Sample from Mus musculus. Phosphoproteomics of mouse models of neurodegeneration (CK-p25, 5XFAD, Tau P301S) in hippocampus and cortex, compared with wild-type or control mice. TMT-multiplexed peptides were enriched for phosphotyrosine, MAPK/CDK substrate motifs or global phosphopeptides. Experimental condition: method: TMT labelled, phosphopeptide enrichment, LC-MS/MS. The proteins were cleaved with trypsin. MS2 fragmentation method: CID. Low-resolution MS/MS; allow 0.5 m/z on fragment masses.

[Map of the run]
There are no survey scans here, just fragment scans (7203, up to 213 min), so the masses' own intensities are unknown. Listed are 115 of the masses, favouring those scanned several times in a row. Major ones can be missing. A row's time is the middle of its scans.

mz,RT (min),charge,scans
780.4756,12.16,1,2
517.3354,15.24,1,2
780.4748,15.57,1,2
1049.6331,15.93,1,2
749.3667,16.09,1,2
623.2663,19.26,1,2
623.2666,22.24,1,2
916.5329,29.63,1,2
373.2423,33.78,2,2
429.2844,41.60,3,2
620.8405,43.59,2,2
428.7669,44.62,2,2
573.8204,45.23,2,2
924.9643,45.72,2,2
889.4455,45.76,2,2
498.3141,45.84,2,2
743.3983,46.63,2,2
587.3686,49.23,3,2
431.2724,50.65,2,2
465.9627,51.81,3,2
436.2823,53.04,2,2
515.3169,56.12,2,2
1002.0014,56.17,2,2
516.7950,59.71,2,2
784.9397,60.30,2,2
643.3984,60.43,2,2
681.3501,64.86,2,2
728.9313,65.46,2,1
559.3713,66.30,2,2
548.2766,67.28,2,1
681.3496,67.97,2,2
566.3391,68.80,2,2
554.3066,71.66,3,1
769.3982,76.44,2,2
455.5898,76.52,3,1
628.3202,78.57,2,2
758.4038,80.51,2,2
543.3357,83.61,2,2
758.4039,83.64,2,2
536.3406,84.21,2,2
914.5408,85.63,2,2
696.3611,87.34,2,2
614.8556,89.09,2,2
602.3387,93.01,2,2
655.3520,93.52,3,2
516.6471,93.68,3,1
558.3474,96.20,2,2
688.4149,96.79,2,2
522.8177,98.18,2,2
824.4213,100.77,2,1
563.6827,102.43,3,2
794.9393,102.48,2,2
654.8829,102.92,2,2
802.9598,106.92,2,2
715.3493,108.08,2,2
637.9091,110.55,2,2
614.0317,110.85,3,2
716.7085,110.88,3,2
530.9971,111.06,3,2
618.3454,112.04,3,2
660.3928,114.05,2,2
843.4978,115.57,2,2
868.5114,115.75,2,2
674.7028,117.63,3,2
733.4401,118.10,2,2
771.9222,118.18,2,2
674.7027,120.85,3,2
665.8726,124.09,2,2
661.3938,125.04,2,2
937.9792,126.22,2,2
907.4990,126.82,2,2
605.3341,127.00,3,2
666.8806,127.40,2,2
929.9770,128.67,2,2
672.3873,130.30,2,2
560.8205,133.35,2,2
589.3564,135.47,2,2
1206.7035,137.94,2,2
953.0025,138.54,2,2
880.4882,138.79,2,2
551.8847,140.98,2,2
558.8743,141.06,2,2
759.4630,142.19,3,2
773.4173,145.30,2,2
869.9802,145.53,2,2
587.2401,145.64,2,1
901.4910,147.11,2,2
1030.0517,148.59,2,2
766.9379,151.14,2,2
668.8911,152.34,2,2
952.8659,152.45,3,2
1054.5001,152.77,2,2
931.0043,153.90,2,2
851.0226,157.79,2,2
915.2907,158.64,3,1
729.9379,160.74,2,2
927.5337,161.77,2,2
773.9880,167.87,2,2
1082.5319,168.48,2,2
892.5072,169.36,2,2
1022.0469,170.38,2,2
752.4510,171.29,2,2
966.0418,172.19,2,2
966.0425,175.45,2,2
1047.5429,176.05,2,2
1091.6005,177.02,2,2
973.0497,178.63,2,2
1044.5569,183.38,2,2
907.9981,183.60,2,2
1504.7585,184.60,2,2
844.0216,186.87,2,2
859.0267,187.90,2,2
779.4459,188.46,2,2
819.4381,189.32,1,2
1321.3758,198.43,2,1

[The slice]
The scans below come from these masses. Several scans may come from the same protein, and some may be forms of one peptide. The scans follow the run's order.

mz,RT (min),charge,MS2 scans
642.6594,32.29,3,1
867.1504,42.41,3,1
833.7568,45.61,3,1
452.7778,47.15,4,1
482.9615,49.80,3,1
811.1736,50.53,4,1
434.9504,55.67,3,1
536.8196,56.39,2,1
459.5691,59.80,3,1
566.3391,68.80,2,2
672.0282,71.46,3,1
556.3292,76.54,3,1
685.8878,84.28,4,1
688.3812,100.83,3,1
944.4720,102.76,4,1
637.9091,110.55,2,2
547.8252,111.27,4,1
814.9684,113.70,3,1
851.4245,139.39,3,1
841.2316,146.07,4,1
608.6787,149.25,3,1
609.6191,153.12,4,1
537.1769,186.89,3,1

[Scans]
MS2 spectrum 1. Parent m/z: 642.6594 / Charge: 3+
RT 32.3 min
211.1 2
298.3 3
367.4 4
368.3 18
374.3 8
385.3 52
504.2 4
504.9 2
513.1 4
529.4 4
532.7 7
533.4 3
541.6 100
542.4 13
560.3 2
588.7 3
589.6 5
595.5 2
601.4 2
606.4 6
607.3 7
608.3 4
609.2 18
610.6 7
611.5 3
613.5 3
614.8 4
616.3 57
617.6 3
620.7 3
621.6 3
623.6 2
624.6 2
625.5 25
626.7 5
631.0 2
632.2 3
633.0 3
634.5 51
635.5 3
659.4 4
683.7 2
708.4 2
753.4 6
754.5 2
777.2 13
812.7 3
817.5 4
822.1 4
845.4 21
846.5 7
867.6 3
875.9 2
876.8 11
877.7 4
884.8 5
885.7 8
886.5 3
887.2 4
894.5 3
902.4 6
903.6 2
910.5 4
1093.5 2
Peptide candidates: {"(+229.16)-GGLSDGEGPPGGRGEAQR": 0.80}
Annotation:
541.6 y11 2+
634.5 y13 2+
625.5 y13-H2O 2+
845.4 b7
777.2 b15 2+
876.8 b17 2+
374.3 y3
846.5 b7 iso1
902.4 b8
659.4 b5
560.3 y5
903.6 b8 iso1

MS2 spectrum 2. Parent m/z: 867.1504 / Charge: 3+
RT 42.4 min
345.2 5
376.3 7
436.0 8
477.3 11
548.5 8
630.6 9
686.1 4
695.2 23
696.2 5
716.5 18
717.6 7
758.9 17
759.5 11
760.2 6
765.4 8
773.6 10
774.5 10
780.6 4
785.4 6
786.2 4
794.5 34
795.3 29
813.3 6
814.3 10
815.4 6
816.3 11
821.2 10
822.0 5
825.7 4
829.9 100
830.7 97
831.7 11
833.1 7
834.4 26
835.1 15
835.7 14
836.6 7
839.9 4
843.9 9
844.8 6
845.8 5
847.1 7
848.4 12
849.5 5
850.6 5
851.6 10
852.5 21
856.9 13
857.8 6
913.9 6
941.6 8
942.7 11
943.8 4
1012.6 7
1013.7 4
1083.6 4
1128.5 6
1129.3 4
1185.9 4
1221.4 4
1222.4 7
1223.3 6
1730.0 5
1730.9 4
Peptide candidates: {"(+229.16)-DTQAEK(+229.16)QEQAAAPGPAATK(+229.16)": 0.99}
Annotation:
829.9 b11 2+
794.5 b10 2+
695.2 b8 2+
852.5 y7-H2O
716.5 y5
758.9 b9 2+
856.9 b12-H2O 2+ or b12-NH3 2+
942.7 b14 2+
477.3 y2
774.5 b5
773.6 y6
821.2 b11-H2O 2+
630.6 b7 2+
436.0 y7 2+
941.6 y8
548.5 y3
717.6 y5 iso1
376.3 y1
1012.6 y9
1128.5 y18 2+
1730.0 b12
345.2 b1
1730.9 b12 iso1
1083.6 y10

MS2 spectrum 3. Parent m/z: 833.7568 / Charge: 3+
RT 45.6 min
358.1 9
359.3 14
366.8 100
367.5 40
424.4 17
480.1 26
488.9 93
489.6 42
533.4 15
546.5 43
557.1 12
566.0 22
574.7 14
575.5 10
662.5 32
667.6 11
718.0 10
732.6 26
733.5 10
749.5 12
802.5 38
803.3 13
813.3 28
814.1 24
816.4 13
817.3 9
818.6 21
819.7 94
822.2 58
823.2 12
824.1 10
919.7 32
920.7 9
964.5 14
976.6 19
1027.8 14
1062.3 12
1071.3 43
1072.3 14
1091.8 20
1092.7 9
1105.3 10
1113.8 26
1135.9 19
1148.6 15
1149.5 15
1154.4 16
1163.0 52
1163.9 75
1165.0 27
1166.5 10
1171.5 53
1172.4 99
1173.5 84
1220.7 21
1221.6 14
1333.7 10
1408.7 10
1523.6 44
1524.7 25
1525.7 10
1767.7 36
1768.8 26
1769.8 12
Peptide candidates: {"(+229.16)-ESSESTNTTIEDEDTK(+229.16)VR": 0.99}
Annotation:
366.8 y4 2+
488.9 y6 2+
1163.0 b17 2+
1523.6 b12
546.5 y7 2+
1071.3 y17 2+
1767.7 b14
662.5 b4
919.7 y14 2+
1768.8 b14 iso1
732.6 y4
1113.8 b16 2+
1524.7 b12 iso1
1220.7 y8
1091.8 y7
976.6 y6
424.4 y5 2+
1148.6 b9-H2O
533.4 b3 or b8 2+
1027.8 y16 2+
964.5 b7
574.7 b9-H2O 2+
359.3 b1
1221.6 y8 iso1
816.4 y12-H2O 2+
749.5 b5
667.6 y9 2+
1166.5 b9
1408.7 b11
733.5 y4 iso1
1333.7 y9
718.0 y10 2+
1092.7 y7 iso1

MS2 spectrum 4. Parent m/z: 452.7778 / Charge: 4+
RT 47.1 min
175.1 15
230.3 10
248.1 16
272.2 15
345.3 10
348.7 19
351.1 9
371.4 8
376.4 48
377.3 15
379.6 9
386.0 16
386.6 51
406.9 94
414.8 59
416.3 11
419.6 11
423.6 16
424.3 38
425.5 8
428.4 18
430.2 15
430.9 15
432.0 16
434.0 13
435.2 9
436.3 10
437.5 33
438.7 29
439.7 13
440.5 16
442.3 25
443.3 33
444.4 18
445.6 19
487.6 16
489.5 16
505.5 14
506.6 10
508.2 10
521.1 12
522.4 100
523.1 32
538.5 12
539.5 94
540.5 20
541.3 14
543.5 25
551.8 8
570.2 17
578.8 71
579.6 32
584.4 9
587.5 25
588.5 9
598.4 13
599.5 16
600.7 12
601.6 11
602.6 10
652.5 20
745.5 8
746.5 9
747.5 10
Peptide candidates: no peptide assigned

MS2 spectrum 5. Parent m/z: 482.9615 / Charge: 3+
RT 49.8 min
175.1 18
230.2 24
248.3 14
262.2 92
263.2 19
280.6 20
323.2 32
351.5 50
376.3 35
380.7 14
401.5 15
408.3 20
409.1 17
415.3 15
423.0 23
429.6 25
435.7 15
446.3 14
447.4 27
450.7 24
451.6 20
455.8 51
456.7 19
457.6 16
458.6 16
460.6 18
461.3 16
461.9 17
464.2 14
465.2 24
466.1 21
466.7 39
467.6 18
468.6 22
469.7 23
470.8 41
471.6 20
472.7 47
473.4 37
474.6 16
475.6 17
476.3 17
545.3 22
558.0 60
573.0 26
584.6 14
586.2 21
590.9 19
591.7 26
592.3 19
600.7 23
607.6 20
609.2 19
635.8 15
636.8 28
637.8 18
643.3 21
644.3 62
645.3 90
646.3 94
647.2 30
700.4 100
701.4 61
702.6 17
Peptide candidates: {"(+229.16)-EVGEGTK(+229.16)LR": 0.70}
Annotation:
645.3 y3
644.3 b4
351.5 b5 2+
466.7 y6 2+
175.1 y1

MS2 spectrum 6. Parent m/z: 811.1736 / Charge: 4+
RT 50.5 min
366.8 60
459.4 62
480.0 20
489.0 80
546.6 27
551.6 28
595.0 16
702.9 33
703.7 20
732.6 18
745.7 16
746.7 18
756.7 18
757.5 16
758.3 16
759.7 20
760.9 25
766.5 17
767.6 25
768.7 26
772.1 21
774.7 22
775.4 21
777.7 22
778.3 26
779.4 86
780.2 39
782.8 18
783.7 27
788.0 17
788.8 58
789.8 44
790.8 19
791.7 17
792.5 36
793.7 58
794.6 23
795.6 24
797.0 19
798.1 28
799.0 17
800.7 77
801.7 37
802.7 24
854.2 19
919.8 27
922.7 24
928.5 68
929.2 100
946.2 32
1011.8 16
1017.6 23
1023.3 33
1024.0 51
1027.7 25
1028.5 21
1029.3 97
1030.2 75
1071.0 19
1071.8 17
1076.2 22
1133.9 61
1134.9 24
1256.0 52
Compared with scan 3, the neutral mass is about 742.42 Da heavier. Shared peaks include scan 3's y4, y4 2+, y6 2+, y7 2+, y14 2+, y16 2+ and y17 2+.
Peptide candidates: {"(+229.16)-NDGVK(+229.16)ESSESTNTTIEDEDTK(+229.16)VR": 0.99}
Annotation:
489.0 y6 2+
459.4 b2
1133.9 b17 2+
366.8 y4 2+
1256.0 b19 2+
1023.3 b22 3+
702.9 b9 2+
551.6 b6 2+
546.6 y7 2+
919.8 y14 2+
768.7 y11 2+
1027.7 y16 2+
1076.2 b16 2+
797.0 b11 2+
854.2 b12 2+
1071.0 y17 2+
746.7 b10 2+
732.6 y4
788.0 b11-H2O 2+
595.0 b7 2+
757.5 y18 3+
1011.8 b15 2+

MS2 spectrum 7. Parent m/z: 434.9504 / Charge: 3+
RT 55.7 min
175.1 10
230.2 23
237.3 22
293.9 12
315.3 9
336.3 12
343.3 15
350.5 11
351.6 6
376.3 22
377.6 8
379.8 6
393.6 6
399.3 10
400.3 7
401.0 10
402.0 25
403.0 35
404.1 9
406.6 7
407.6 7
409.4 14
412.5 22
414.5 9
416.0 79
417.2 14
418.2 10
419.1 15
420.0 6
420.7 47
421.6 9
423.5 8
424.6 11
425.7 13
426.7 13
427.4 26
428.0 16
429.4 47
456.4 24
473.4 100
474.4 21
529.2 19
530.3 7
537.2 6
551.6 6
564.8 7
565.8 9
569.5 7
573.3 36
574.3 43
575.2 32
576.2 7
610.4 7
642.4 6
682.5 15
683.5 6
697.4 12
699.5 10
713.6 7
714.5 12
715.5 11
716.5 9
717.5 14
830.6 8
Peptide candidates: {"(+229.16)-RVTIMPK(+229.16)": 0.50}
Annotation:
473.4 y2
416.0 b5 2+
429.4 prec-H2O 3+
237.3 y2 2+
376.3 y1
474.4 y2 iso1
717.5 y4
293.9 b3 2+
350.5 b4 2+
699.5 b4
830.6 b5
569.5 b3-NH3

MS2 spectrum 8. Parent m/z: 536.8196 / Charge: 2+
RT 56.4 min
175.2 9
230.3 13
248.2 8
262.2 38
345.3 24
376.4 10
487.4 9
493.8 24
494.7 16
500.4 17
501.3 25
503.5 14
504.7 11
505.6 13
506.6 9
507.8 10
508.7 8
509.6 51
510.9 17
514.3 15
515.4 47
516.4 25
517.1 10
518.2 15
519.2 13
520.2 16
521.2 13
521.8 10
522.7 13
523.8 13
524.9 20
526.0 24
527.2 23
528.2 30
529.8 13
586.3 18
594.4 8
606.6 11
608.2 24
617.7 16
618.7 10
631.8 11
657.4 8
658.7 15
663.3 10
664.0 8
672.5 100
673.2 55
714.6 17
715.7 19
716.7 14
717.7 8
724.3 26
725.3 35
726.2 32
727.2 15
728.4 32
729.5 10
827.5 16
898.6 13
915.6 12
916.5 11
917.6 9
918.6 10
Peptide candidates: {"(+229.16)-DLQAGLAR": 0.80}
Annotation:
728.4 y7
528.2 prec-H2O 2+
345.3 b1
586.3 b3
714.6 b5
827.5 b6
898.6 b7
729.5 y7 iso1
175.2 y1
487.4 y5
657.4 b4

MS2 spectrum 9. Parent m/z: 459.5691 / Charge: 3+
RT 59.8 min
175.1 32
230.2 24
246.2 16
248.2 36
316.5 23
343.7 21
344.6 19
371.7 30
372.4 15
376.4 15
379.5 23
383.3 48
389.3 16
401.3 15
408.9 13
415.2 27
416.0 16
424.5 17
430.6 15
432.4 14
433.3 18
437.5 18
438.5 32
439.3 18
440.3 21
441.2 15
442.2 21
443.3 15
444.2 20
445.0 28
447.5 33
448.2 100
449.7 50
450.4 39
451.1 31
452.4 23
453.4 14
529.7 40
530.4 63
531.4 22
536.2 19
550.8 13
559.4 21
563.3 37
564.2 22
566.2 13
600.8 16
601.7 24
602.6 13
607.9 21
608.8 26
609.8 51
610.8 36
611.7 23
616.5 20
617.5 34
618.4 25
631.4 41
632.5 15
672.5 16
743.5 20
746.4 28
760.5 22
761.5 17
Peptide candidates: {"(+229.16)-SWNETFHAR": 0.99}
Annotation:
530.4 y4
383.3 y3
631.4 y5
617.5 b3
175.1 y1
746.4 b4
316.5 y5 2+
531.4 y4 iso1
760.5 y6
424.5 b5 2+
246.2 y2
632.5 y5 iso1

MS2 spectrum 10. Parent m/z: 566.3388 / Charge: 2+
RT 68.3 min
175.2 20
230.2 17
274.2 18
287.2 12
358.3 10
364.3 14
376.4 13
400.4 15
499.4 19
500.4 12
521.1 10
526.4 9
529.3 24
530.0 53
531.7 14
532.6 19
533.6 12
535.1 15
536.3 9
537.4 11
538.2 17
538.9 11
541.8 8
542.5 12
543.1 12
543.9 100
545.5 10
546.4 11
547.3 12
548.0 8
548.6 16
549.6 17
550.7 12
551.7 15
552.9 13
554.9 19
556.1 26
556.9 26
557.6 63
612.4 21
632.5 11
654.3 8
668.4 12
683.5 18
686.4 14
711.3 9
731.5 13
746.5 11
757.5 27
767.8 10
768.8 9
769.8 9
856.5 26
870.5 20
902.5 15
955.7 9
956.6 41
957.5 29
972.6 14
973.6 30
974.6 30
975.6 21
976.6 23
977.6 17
Peptide candidates: {"(+229.16)-GVNVSALSR": 0.95}
Annotation:
557.6 prec-H2O 2+
757.5 b6
870.5 b7
175.2 y1
686.4 b5
668.4 b5-H2O
287.2 b1
746.5 y7
632.5 y6
358.3 a2

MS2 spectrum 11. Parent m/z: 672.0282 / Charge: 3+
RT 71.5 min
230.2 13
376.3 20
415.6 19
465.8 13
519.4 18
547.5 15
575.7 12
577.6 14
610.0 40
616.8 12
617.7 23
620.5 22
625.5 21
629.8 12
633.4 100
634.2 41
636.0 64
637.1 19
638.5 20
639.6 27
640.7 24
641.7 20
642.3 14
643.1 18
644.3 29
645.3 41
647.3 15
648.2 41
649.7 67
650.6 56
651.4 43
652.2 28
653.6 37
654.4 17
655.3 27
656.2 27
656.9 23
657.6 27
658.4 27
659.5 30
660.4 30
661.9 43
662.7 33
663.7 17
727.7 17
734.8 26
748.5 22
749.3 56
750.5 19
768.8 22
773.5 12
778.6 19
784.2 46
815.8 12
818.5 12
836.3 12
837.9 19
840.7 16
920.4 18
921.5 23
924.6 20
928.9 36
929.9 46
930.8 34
Peptide candidates: {"(+229.16)-IK(+229.16)ETYGDTEAIC(+57.02)R": 0.99}
Annotation:
633.4 b7 2+
749.3 y6
784.2 b10 2+
648.2 y5
921.5 y8
748.5 b9 2+
750.5 y6 iso1
920.4 b12 2+
519.4 y4
840.7 b11 2+
547.5 b5 2+
465.8 b4 2+
836.3 y12 2+
575.7 b6 2+

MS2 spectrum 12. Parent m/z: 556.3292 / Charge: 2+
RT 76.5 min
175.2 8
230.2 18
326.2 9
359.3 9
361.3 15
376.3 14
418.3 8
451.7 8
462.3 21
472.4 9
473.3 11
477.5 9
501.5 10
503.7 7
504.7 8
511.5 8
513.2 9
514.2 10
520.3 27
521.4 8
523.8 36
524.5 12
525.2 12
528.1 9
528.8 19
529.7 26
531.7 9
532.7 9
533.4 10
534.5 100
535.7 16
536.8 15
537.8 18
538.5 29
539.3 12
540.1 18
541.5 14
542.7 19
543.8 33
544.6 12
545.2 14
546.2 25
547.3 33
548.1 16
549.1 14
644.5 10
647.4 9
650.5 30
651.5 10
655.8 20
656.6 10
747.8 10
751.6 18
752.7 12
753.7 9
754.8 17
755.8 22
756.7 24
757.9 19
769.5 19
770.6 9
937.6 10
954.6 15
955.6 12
Peptide candidates: {"(+229.16)-MTPPLPAR": 0.60}
Annotation:
547.3 prec-H2O 2+
650.5 y6
462.3 b2
769.5 b5
751.6 y7 or b5-H2O
361.3 b1
376.3 y7 2+
651.5 y6 iso1
937.6 b7
770.6 b5 iso1
175.2 y1

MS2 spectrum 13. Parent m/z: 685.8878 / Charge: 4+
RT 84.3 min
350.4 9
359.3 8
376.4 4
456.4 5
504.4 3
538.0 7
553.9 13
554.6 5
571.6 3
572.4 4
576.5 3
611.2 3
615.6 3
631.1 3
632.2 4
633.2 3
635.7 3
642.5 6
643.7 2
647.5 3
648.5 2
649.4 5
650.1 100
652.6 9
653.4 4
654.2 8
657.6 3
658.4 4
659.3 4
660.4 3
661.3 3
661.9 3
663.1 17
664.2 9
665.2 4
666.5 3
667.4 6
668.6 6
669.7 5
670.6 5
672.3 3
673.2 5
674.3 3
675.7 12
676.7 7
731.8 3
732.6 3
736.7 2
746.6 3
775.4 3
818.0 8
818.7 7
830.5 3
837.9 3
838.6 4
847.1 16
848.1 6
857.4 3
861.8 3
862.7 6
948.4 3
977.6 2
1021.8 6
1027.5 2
Peptide candidates: {"(+229.16)-VRVDEYDYSK(+229.16)PIQGQQK(+229.16)": 0.70}
Annotation:
553.9 b7 2+
675.7 y13-H2O 3+ or y13-NH3 3+
350.4 b4 2+
818.0 y10 2+
376.4 y1
504.4 y2
1027.5 y7

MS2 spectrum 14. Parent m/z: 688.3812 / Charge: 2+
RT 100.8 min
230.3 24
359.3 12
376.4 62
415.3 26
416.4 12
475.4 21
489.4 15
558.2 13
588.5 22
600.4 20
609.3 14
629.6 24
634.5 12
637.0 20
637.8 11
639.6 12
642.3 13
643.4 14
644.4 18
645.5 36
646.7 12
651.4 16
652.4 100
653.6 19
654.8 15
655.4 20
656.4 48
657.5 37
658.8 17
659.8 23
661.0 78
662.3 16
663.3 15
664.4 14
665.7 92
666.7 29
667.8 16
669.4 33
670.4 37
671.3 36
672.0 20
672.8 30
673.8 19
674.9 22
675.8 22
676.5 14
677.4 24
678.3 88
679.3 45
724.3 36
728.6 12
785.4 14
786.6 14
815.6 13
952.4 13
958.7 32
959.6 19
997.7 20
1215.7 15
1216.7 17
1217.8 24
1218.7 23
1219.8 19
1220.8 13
Peptide candidates: {"(+229.16)-ESYDYLK(+229.16)": 0.45}
Annotation:
652.4 y3
376.4 y1
724.3 b4
489.4 y2
609.3 b3
359.3 b1

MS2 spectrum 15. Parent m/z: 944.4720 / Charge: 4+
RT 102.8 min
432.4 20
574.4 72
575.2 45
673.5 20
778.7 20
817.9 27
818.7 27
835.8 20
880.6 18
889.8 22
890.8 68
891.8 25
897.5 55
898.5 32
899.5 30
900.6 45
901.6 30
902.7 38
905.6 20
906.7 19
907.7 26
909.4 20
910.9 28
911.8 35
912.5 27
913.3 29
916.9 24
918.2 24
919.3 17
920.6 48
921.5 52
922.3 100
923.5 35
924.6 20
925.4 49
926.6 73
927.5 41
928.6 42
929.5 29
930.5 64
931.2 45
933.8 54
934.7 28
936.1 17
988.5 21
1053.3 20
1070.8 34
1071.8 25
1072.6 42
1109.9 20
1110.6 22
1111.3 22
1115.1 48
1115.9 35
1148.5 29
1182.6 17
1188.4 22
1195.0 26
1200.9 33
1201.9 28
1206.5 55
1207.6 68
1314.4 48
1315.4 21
Peptide candidates: {"(+229.16)-SQGTYSDTK(+229.16)ENGINGELTSADRETAEEVSAR with an M+1 precursor": 0.55, "(+229.16)-SQGTYSDTK(+229.16)EN(+0.98)GINGELTSADRETAEEVSAR": 0.10, "(+229.16)-SQGTYSDTK(+229.16)ENGIN(+0.98)GELTSADRETAEEVSAR": 0.05}
The 1 Da shift has two readings: isotope or deamidation.
Annotation for the leading candidate:
574.4 y10 2+
920.6 b13 2+
1115.1 b27 3+
1314.4 b21 2+
928.6 b22 3+
902.7 y23 3+
1070.8 b16 2+
1200.9 b30 3+
910.9 y17 2+
817.9 y15 2+
778.7 b10 2+
1053.3 y20 2+
1109.9 y21 2+
432.4 y4

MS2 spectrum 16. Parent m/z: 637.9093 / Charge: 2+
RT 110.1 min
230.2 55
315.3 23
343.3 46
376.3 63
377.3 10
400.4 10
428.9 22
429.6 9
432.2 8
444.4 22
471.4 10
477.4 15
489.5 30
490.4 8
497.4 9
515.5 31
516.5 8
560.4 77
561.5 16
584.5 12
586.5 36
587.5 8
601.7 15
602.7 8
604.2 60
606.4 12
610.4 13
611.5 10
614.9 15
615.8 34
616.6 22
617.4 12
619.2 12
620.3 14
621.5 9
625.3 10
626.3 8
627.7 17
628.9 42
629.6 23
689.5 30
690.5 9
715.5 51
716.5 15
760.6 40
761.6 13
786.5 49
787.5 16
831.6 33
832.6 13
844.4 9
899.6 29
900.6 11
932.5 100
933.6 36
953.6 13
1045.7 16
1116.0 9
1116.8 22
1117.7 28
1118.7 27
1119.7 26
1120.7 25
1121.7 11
Peptide candidates: {"(+229.16)-ITAAEALK(+229.16)": 0.99}
Annotation:
932.5 y7
560.4 y3
376.3 y1
715.5 b5
786.5 b6
343.3 b1
628.9 prec-H2O 2+
760.6 y5
933.6 y7 iso1
586.5 b4
831.6 y6
515.5 b3
489.5 y2
689.5 y4
899.6 b7
315.3 a1
444.4 b2
787.5 b6 iso1
561.5 y3 iso1
716.5 b5 iso1
832.6 y6 iso1
761.6 y5 iso1
900.6 b7 iso1
471.4 y2-H2O
377.3 y1 iso1
497.4 b3-H2O
690.5 y4 iso1
587.5 b4 iso1
490.4 y2 iso1
516.5 b3 iso1

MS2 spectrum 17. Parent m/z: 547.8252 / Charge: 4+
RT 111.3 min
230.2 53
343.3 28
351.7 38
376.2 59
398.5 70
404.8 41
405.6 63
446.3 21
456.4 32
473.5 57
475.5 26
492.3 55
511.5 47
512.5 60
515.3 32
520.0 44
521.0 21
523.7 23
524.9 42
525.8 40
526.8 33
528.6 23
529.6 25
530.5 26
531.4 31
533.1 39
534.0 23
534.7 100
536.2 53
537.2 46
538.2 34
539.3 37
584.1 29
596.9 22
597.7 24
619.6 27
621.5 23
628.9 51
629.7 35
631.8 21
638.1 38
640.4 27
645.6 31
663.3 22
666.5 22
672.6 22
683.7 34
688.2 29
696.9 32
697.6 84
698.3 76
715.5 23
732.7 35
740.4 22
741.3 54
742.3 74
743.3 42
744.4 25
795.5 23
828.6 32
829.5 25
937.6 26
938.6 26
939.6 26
Compared with scan 16, the neutral mass is about 913.47 Da heavier. Recurring here: that scan's b1, b3 and b5.
Peptide candidates: {"(+229.16)-ITAAEALK(+229.16)HPWISHR": 0.85}
Annotation:
697.6 b9 2+
698.3 y5
512.5 y4
628.9 b8 2+
515.3 b3
645.6 y8 2+
343.3 b1
795.5 y6
715.5 b5

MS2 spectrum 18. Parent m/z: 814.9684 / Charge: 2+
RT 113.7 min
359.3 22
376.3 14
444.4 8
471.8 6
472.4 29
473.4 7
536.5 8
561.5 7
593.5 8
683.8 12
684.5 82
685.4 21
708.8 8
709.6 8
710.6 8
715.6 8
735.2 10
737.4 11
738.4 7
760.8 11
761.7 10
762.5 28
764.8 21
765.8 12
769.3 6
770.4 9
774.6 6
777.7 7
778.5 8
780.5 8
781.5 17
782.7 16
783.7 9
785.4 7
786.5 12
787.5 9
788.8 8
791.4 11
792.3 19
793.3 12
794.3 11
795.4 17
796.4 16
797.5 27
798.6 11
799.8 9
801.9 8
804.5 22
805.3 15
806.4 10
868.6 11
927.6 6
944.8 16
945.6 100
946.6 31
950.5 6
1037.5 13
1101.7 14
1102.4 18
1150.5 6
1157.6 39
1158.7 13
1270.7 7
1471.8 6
Peptide candidates: {"(+229.16)-EIPDPSSINAK(+229.16)": 0.90}
Annotation:
945.6 y7
684.5 b4
1157.6 y9
946.6 y7 iso1
472.4 b2
359.3 b1
685.4 b4 iso1
781.5 b5
376.3 y1
1158.7 y9 iso1
868.6 b6
444.4 a2
561.5 y3
1270.7 y10

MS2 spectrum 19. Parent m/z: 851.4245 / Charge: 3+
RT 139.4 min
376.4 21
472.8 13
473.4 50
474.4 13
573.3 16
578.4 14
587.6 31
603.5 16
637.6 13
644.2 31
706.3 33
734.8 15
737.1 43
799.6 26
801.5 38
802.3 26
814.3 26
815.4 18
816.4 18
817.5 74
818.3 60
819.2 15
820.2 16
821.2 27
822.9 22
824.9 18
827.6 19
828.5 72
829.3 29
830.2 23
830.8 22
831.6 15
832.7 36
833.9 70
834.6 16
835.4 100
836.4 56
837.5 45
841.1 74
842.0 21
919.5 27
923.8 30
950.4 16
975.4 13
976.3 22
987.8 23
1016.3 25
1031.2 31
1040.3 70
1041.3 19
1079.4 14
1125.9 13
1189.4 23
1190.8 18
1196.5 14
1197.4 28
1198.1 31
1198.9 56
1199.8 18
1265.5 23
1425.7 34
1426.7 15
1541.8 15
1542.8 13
Peptide candidates: {"(+229.16)-AGDELTK(+229.16)LGEEDEQGWC(+57.02)R with an M+1 precursor": 0.99}
Annotation:
835.4 y6
1040.3 y15 2+
836.4 y6 iso1
473.4 b3
737.1 b10 2+
801.5 b11 2+
706.3 y5
587.6 b7 2+
644.2 b8 2+
923.8 b13 2+
1016.3 b15 2+
1265.5 y10
1189.4 b17 2+
987.8 b14 2+
816.4 b6
950.4 y7
1079.4 y8
578.4 y4
474.4 b3 iso1
975.4 y14 2+
1125.9 y17 2+

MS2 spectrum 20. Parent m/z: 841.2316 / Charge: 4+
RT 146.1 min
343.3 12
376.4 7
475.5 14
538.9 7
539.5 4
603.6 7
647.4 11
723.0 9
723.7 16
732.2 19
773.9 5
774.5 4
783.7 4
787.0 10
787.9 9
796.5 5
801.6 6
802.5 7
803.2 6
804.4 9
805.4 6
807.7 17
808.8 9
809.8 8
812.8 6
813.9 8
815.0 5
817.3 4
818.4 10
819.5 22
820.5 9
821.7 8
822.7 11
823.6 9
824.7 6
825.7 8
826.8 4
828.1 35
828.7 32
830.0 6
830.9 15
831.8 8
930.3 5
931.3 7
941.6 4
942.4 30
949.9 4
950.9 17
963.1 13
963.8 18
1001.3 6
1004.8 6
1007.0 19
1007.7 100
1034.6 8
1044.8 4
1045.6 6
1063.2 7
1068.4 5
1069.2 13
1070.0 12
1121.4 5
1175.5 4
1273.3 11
Peptide candidates: {"(+229.16)-IPVPEDK(+229.16)YTALVDQEEK(+229.16)EDVK(+229.16)": 0.90}
Annotation:
1007.7 y20 3+
828.1 y15 3+
732.2 y8 2+
950.9 b13 2+
475.5 y2
343.3 b1
787.0 b10 2+
931.3 y12 2+
376.4 y1
603.6 y6 2+
538.9 y5 2+
1063.2 y14 2+
539.5 b3

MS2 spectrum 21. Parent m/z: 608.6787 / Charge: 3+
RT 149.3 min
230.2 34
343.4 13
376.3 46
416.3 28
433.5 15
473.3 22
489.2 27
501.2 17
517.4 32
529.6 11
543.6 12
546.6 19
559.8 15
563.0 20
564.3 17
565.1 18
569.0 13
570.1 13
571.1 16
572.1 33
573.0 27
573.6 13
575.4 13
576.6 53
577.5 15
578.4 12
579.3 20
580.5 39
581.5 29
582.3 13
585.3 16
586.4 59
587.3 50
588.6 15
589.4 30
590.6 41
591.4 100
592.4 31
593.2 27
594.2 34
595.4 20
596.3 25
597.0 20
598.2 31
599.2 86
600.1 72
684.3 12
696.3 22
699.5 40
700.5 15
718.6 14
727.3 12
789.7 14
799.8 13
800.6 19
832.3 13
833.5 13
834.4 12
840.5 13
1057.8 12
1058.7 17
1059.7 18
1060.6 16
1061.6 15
Peptide candidates: not identified

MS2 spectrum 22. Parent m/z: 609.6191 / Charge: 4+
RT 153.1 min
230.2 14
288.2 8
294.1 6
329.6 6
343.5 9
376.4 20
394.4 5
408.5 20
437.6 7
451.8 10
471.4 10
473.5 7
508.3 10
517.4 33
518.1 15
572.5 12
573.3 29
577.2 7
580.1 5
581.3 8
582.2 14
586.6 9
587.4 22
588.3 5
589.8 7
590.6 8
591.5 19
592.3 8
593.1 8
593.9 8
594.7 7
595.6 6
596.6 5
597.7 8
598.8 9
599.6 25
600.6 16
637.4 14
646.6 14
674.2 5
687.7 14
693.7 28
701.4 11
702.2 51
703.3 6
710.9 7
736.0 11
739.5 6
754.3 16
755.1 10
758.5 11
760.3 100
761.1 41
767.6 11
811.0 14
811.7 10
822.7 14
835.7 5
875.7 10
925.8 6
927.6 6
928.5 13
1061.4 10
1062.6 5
Peptide candidates: {"(+229.16)-K(+229.16)VESLEEEIQFLRK(+229.16)": 0.99}
Annotation:
702.2 b8 2+
517.4 y6 2+
587.4 b1
376.4 y1
408.5 b3 2+
637.4 b7 2+ or y8-H2O 2+
687.7 b13 3+
646.6 y8 2+
582.2 y7 2+
822.7 b10 2+
811.0 y11 2+
758.5 b9 2+ or y10-H2O 2+
767.6 y10 2+
875.7 y12 2+
451.8 b4 2+
508.3 b5 2+
710.9 y9 2+
588.3 b1 iso1

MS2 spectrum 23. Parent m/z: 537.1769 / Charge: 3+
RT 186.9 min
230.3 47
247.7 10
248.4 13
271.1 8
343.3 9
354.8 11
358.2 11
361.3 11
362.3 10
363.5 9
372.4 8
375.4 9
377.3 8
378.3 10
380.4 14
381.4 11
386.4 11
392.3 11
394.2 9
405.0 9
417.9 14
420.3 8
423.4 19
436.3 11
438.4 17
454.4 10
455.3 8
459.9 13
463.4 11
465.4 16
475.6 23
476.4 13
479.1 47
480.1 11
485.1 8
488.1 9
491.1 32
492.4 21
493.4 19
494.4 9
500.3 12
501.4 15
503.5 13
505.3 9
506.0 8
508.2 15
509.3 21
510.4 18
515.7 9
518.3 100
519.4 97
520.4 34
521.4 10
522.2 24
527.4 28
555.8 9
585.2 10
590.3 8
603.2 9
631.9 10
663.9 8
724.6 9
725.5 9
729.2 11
Peptide candidates: unknown

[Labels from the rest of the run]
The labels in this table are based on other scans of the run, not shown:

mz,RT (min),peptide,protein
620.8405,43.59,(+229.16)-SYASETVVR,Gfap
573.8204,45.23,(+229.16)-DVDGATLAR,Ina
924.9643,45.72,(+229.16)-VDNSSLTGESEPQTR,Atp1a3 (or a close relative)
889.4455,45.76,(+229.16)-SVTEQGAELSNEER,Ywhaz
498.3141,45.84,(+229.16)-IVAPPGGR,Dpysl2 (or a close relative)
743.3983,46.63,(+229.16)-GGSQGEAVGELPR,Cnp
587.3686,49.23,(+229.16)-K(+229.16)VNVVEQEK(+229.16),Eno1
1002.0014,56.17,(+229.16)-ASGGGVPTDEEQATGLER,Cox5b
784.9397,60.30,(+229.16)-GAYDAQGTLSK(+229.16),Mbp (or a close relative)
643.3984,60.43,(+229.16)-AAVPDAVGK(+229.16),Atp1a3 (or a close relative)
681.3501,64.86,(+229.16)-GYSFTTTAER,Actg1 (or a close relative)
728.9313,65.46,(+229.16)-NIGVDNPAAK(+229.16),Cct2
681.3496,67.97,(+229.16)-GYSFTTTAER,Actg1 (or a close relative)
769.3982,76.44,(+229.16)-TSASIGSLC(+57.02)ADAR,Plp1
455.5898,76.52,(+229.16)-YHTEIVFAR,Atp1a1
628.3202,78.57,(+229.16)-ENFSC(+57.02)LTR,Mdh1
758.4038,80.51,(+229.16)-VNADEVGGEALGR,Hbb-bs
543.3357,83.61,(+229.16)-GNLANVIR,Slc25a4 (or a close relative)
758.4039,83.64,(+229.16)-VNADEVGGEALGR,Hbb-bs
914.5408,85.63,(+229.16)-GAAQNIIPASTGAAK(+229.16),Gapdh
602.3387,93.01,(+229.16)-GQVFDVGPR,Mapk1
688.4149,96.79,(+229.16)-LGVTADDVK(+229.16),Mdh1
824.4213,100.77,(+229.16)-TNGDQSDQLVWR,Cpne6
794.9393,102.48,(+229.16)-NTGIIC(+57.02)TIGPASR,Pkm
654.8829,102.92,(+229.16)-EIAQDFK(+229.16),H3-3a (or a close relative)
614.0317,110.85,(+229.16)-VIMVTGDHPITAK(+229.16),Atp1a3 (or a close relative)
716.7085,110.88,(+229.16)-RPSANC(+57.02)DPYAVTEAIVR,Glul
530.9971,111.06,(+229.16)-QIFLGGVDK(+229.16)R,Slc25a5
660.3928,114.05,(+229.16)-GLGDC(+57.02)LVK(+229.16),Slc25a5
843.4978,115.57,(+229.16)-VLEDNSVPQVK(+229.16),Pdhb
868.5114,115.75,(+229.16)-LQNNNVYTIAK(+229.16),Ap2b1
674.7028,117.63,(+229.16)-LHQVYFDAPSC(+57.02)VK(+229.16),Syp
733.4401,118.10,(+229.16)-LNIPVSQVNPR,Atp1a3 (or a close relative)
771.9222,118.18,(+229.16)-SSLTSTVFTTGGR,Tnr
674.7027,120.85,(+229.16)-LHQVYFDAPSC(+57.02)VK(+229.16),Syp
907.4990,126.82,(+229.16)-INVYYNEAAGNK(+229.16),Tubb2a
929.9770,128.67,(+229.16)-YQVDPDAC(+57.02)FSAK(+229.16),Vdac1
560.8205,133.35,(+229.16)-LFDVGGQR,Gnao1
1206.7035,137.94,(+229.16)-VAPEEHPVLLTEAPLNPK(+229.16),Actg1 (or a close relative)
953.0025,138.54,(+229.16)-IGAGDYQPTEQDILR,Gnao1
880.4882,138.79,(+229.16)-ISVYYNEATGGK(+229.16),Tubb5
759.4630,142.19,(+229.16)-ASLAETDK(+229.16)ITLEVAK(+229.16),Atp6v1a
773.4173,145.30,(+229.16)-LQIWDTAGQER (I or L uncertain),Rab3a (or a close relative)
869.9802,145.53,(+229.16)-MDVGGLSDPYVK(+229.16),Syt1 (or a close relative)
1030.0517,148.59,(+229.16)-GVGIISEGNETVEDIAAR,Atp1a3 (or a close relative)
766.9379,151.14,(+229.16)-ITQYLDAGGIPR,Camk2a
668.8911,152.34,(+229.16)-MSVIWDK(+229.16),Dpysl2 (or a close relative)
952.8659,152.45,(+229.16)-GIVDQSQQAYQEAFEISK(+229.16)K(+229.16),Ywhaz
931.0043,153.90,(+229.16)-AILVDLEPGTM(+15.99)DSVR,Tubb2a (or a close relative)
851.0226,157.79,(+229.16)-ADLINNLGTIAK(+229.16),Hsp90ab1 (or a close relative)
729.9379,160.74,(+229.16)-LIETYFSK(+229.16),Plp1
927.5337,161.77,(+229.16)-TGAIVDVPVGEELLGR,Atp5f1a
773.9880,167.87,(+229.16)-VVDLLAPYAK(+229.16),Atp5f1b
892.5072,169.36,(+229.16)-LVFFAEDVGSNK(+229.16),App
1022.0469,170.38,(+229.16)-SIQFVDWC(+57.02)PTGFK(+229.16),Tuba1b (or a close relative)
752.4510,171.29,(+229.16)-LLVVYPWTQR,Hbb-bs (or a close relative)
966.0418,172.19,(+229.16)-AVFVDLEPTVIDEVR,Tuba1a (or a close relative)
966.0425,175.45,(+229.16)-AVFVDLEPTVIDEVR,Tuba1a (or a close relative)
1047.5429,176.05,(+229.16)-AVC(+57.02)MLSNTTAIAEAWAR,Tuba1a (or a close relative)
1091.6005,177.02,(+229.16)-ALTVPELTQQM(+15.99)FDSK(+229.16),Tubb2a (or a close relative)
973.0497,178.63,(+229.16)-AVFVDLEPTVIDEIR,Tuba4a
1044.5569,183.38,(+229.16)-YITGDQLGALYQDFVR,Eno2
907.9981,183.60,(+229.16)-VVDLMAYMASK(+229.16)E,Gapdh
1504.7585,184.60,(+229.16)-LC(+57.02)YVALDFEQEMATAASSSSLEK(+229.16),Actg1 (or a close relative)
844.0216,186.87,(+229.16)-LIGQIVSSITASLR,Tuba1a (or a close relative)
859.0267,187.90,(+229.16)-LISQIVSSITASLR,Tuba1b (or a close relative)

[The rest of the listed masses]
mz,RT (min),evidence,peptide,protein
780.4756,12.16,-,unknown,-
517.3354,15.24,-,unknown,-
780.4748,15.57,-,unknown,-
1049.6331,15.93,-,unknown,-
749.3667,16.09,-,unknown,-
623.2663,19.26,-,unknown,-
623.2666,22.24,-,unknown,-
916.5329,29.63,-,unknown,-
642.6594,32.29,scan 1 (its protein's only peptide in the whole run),(+229.16)-GGLSDGEGPPGGRGEAQR (uncertain),"Sv2a, if the peptide is right (rests on one peptide)"
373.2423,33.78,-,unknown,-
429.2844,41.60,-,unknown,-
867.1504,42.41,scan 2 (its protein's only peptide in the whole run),(+229.16)-DTQAEK(+229.16)QEQAAAPGPAATK(+229.16),Cend1 (rests on one peptide)
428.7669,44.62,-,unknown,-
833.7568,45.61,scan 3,(+229.16)-ESSESTNTTIEDEDTK(+229.16)VR,Camk2a
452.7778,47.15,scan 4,unknown,-
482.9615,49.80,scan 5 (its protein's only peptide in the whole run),(+229.16)-EVGEGTK(+229.16)LR (uncertain),"Tulp1, if the peptide is right (rests on one peptide)"
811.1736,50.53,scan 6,(+229.16)-NDGVK(+229.16)ESSESTNTTIEDEDTK(+229.16)VR,Camk2a
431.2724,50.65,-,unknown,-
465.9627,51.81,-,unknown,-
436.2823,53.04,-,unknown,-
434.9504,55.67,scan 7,(+229.16)-RVTIMPK(+229.16) (uncertain),"H3-3a (or a close relative), if the peptide is right"
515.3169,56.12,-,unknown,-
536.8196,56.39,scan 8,(+229.16)-DLQAGLAR (uncertain),"Ncdn, if the peptide is right"
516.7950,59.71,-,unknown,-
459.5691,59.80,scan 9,(+229.16)-SWNETFHAR,Atp5pd
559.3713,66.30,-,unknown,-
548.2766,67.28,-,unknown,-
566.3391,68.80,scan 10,(+229.16)-GVNVSALSR,Atp6v1a
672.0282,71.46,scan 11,(+229.16)-IK(+229.16)ETYGDTEAIC(+57.02)R,Atp2b2
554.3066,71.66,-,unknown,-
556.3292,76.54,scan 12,(+229.16)-MTPPLPAR (uncertain),"Gfap, if the peptide is right"
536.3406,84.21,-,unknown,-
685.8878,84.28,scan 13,(+229.16)-VRVDEYDYSK(+229.16)PIQGQQK(+229.16) (uncertain),"Sdha, if the peptide is right"
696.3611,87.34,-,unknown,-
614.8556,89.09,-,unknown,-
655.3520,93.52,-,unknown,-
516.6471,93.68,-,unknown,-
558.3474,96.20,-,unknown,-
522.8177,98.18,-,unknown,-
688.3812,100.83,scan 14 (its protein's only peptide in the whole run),(+229.16)-ESYDYLK(+229.16) (only a guess),"Vps29, if the peptide is right (rests on one peptide)"
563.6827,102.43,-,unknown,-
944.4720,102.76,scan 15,(+229.16)-SQGTYSDTK(+229.16)ENGINGELTSADRETAEEVSAR with an M+1 precursor (uncertain),"Map2, if the peptide is right"
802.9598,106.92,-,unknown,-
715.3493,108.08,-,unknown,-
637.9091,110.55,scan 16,(+229.16)-ITAAEALK(+229.16),Camk2a
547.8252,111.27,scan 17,(+229.16)-ITAAEALK(+229.16)HPWISHR,Camk2a
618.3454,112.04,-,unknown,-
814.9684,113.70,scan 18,(+229.16)-EIPDPSSINAK(+229.16),Atp2b2
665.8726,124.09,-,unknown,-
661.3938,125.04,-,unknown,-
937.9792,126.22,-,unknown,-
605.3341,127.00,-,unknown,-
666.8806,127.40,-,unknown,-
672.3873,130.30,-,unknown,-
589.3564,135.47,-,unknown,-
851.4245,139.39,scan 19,(+229.16)-AGDELTK(+229.16)LGEEDEQGWC(+57.02)R with an M+1 precursor,Pacsin1
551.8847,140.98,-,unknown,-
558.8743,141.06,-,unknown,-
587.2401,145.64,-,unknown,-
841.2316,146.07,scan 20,(+229.16)-IPVPEDK(+229.16)YTALVDQEEK(+229.16)EDVK(+229.16),Atp5pd
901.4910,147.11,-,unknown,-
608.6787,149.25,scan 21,unknown,-
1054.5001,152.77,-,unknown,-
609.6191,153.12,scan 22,(+229.16)-K(+229.16)VESLEEEIQFLRK(+229.16),Gfap
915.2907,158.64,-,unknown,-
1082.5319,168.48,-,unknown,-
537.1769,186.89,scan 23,unknown,-
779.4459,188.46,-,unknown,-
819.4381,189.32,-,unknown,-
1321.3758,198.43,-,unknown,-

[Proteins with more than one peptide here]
- Scans 3, 6, 16 and 17: 4 peptides of Calcium/calmodulin-dependent protein kinase type II subunit alpha (Camk2a, P11798). These scans cover residues 260-274 and 324-346 of its 478 residues.
- Scans 9 and 20: 2 peptides of ATP synthase peripheral stalk subunit d, mitochondrial (Atp5pd, Q9DCX2). These scans cover residues 33-41 and 79-99 of its 161 residues.
- Scans 11 and 18: 2 peptides of Plasma membrane calcium-transporting ATPase 2 (Atp2b2, Q9R0K7). These scans cover residues 46-58 and 478-488 of its 1198 residues.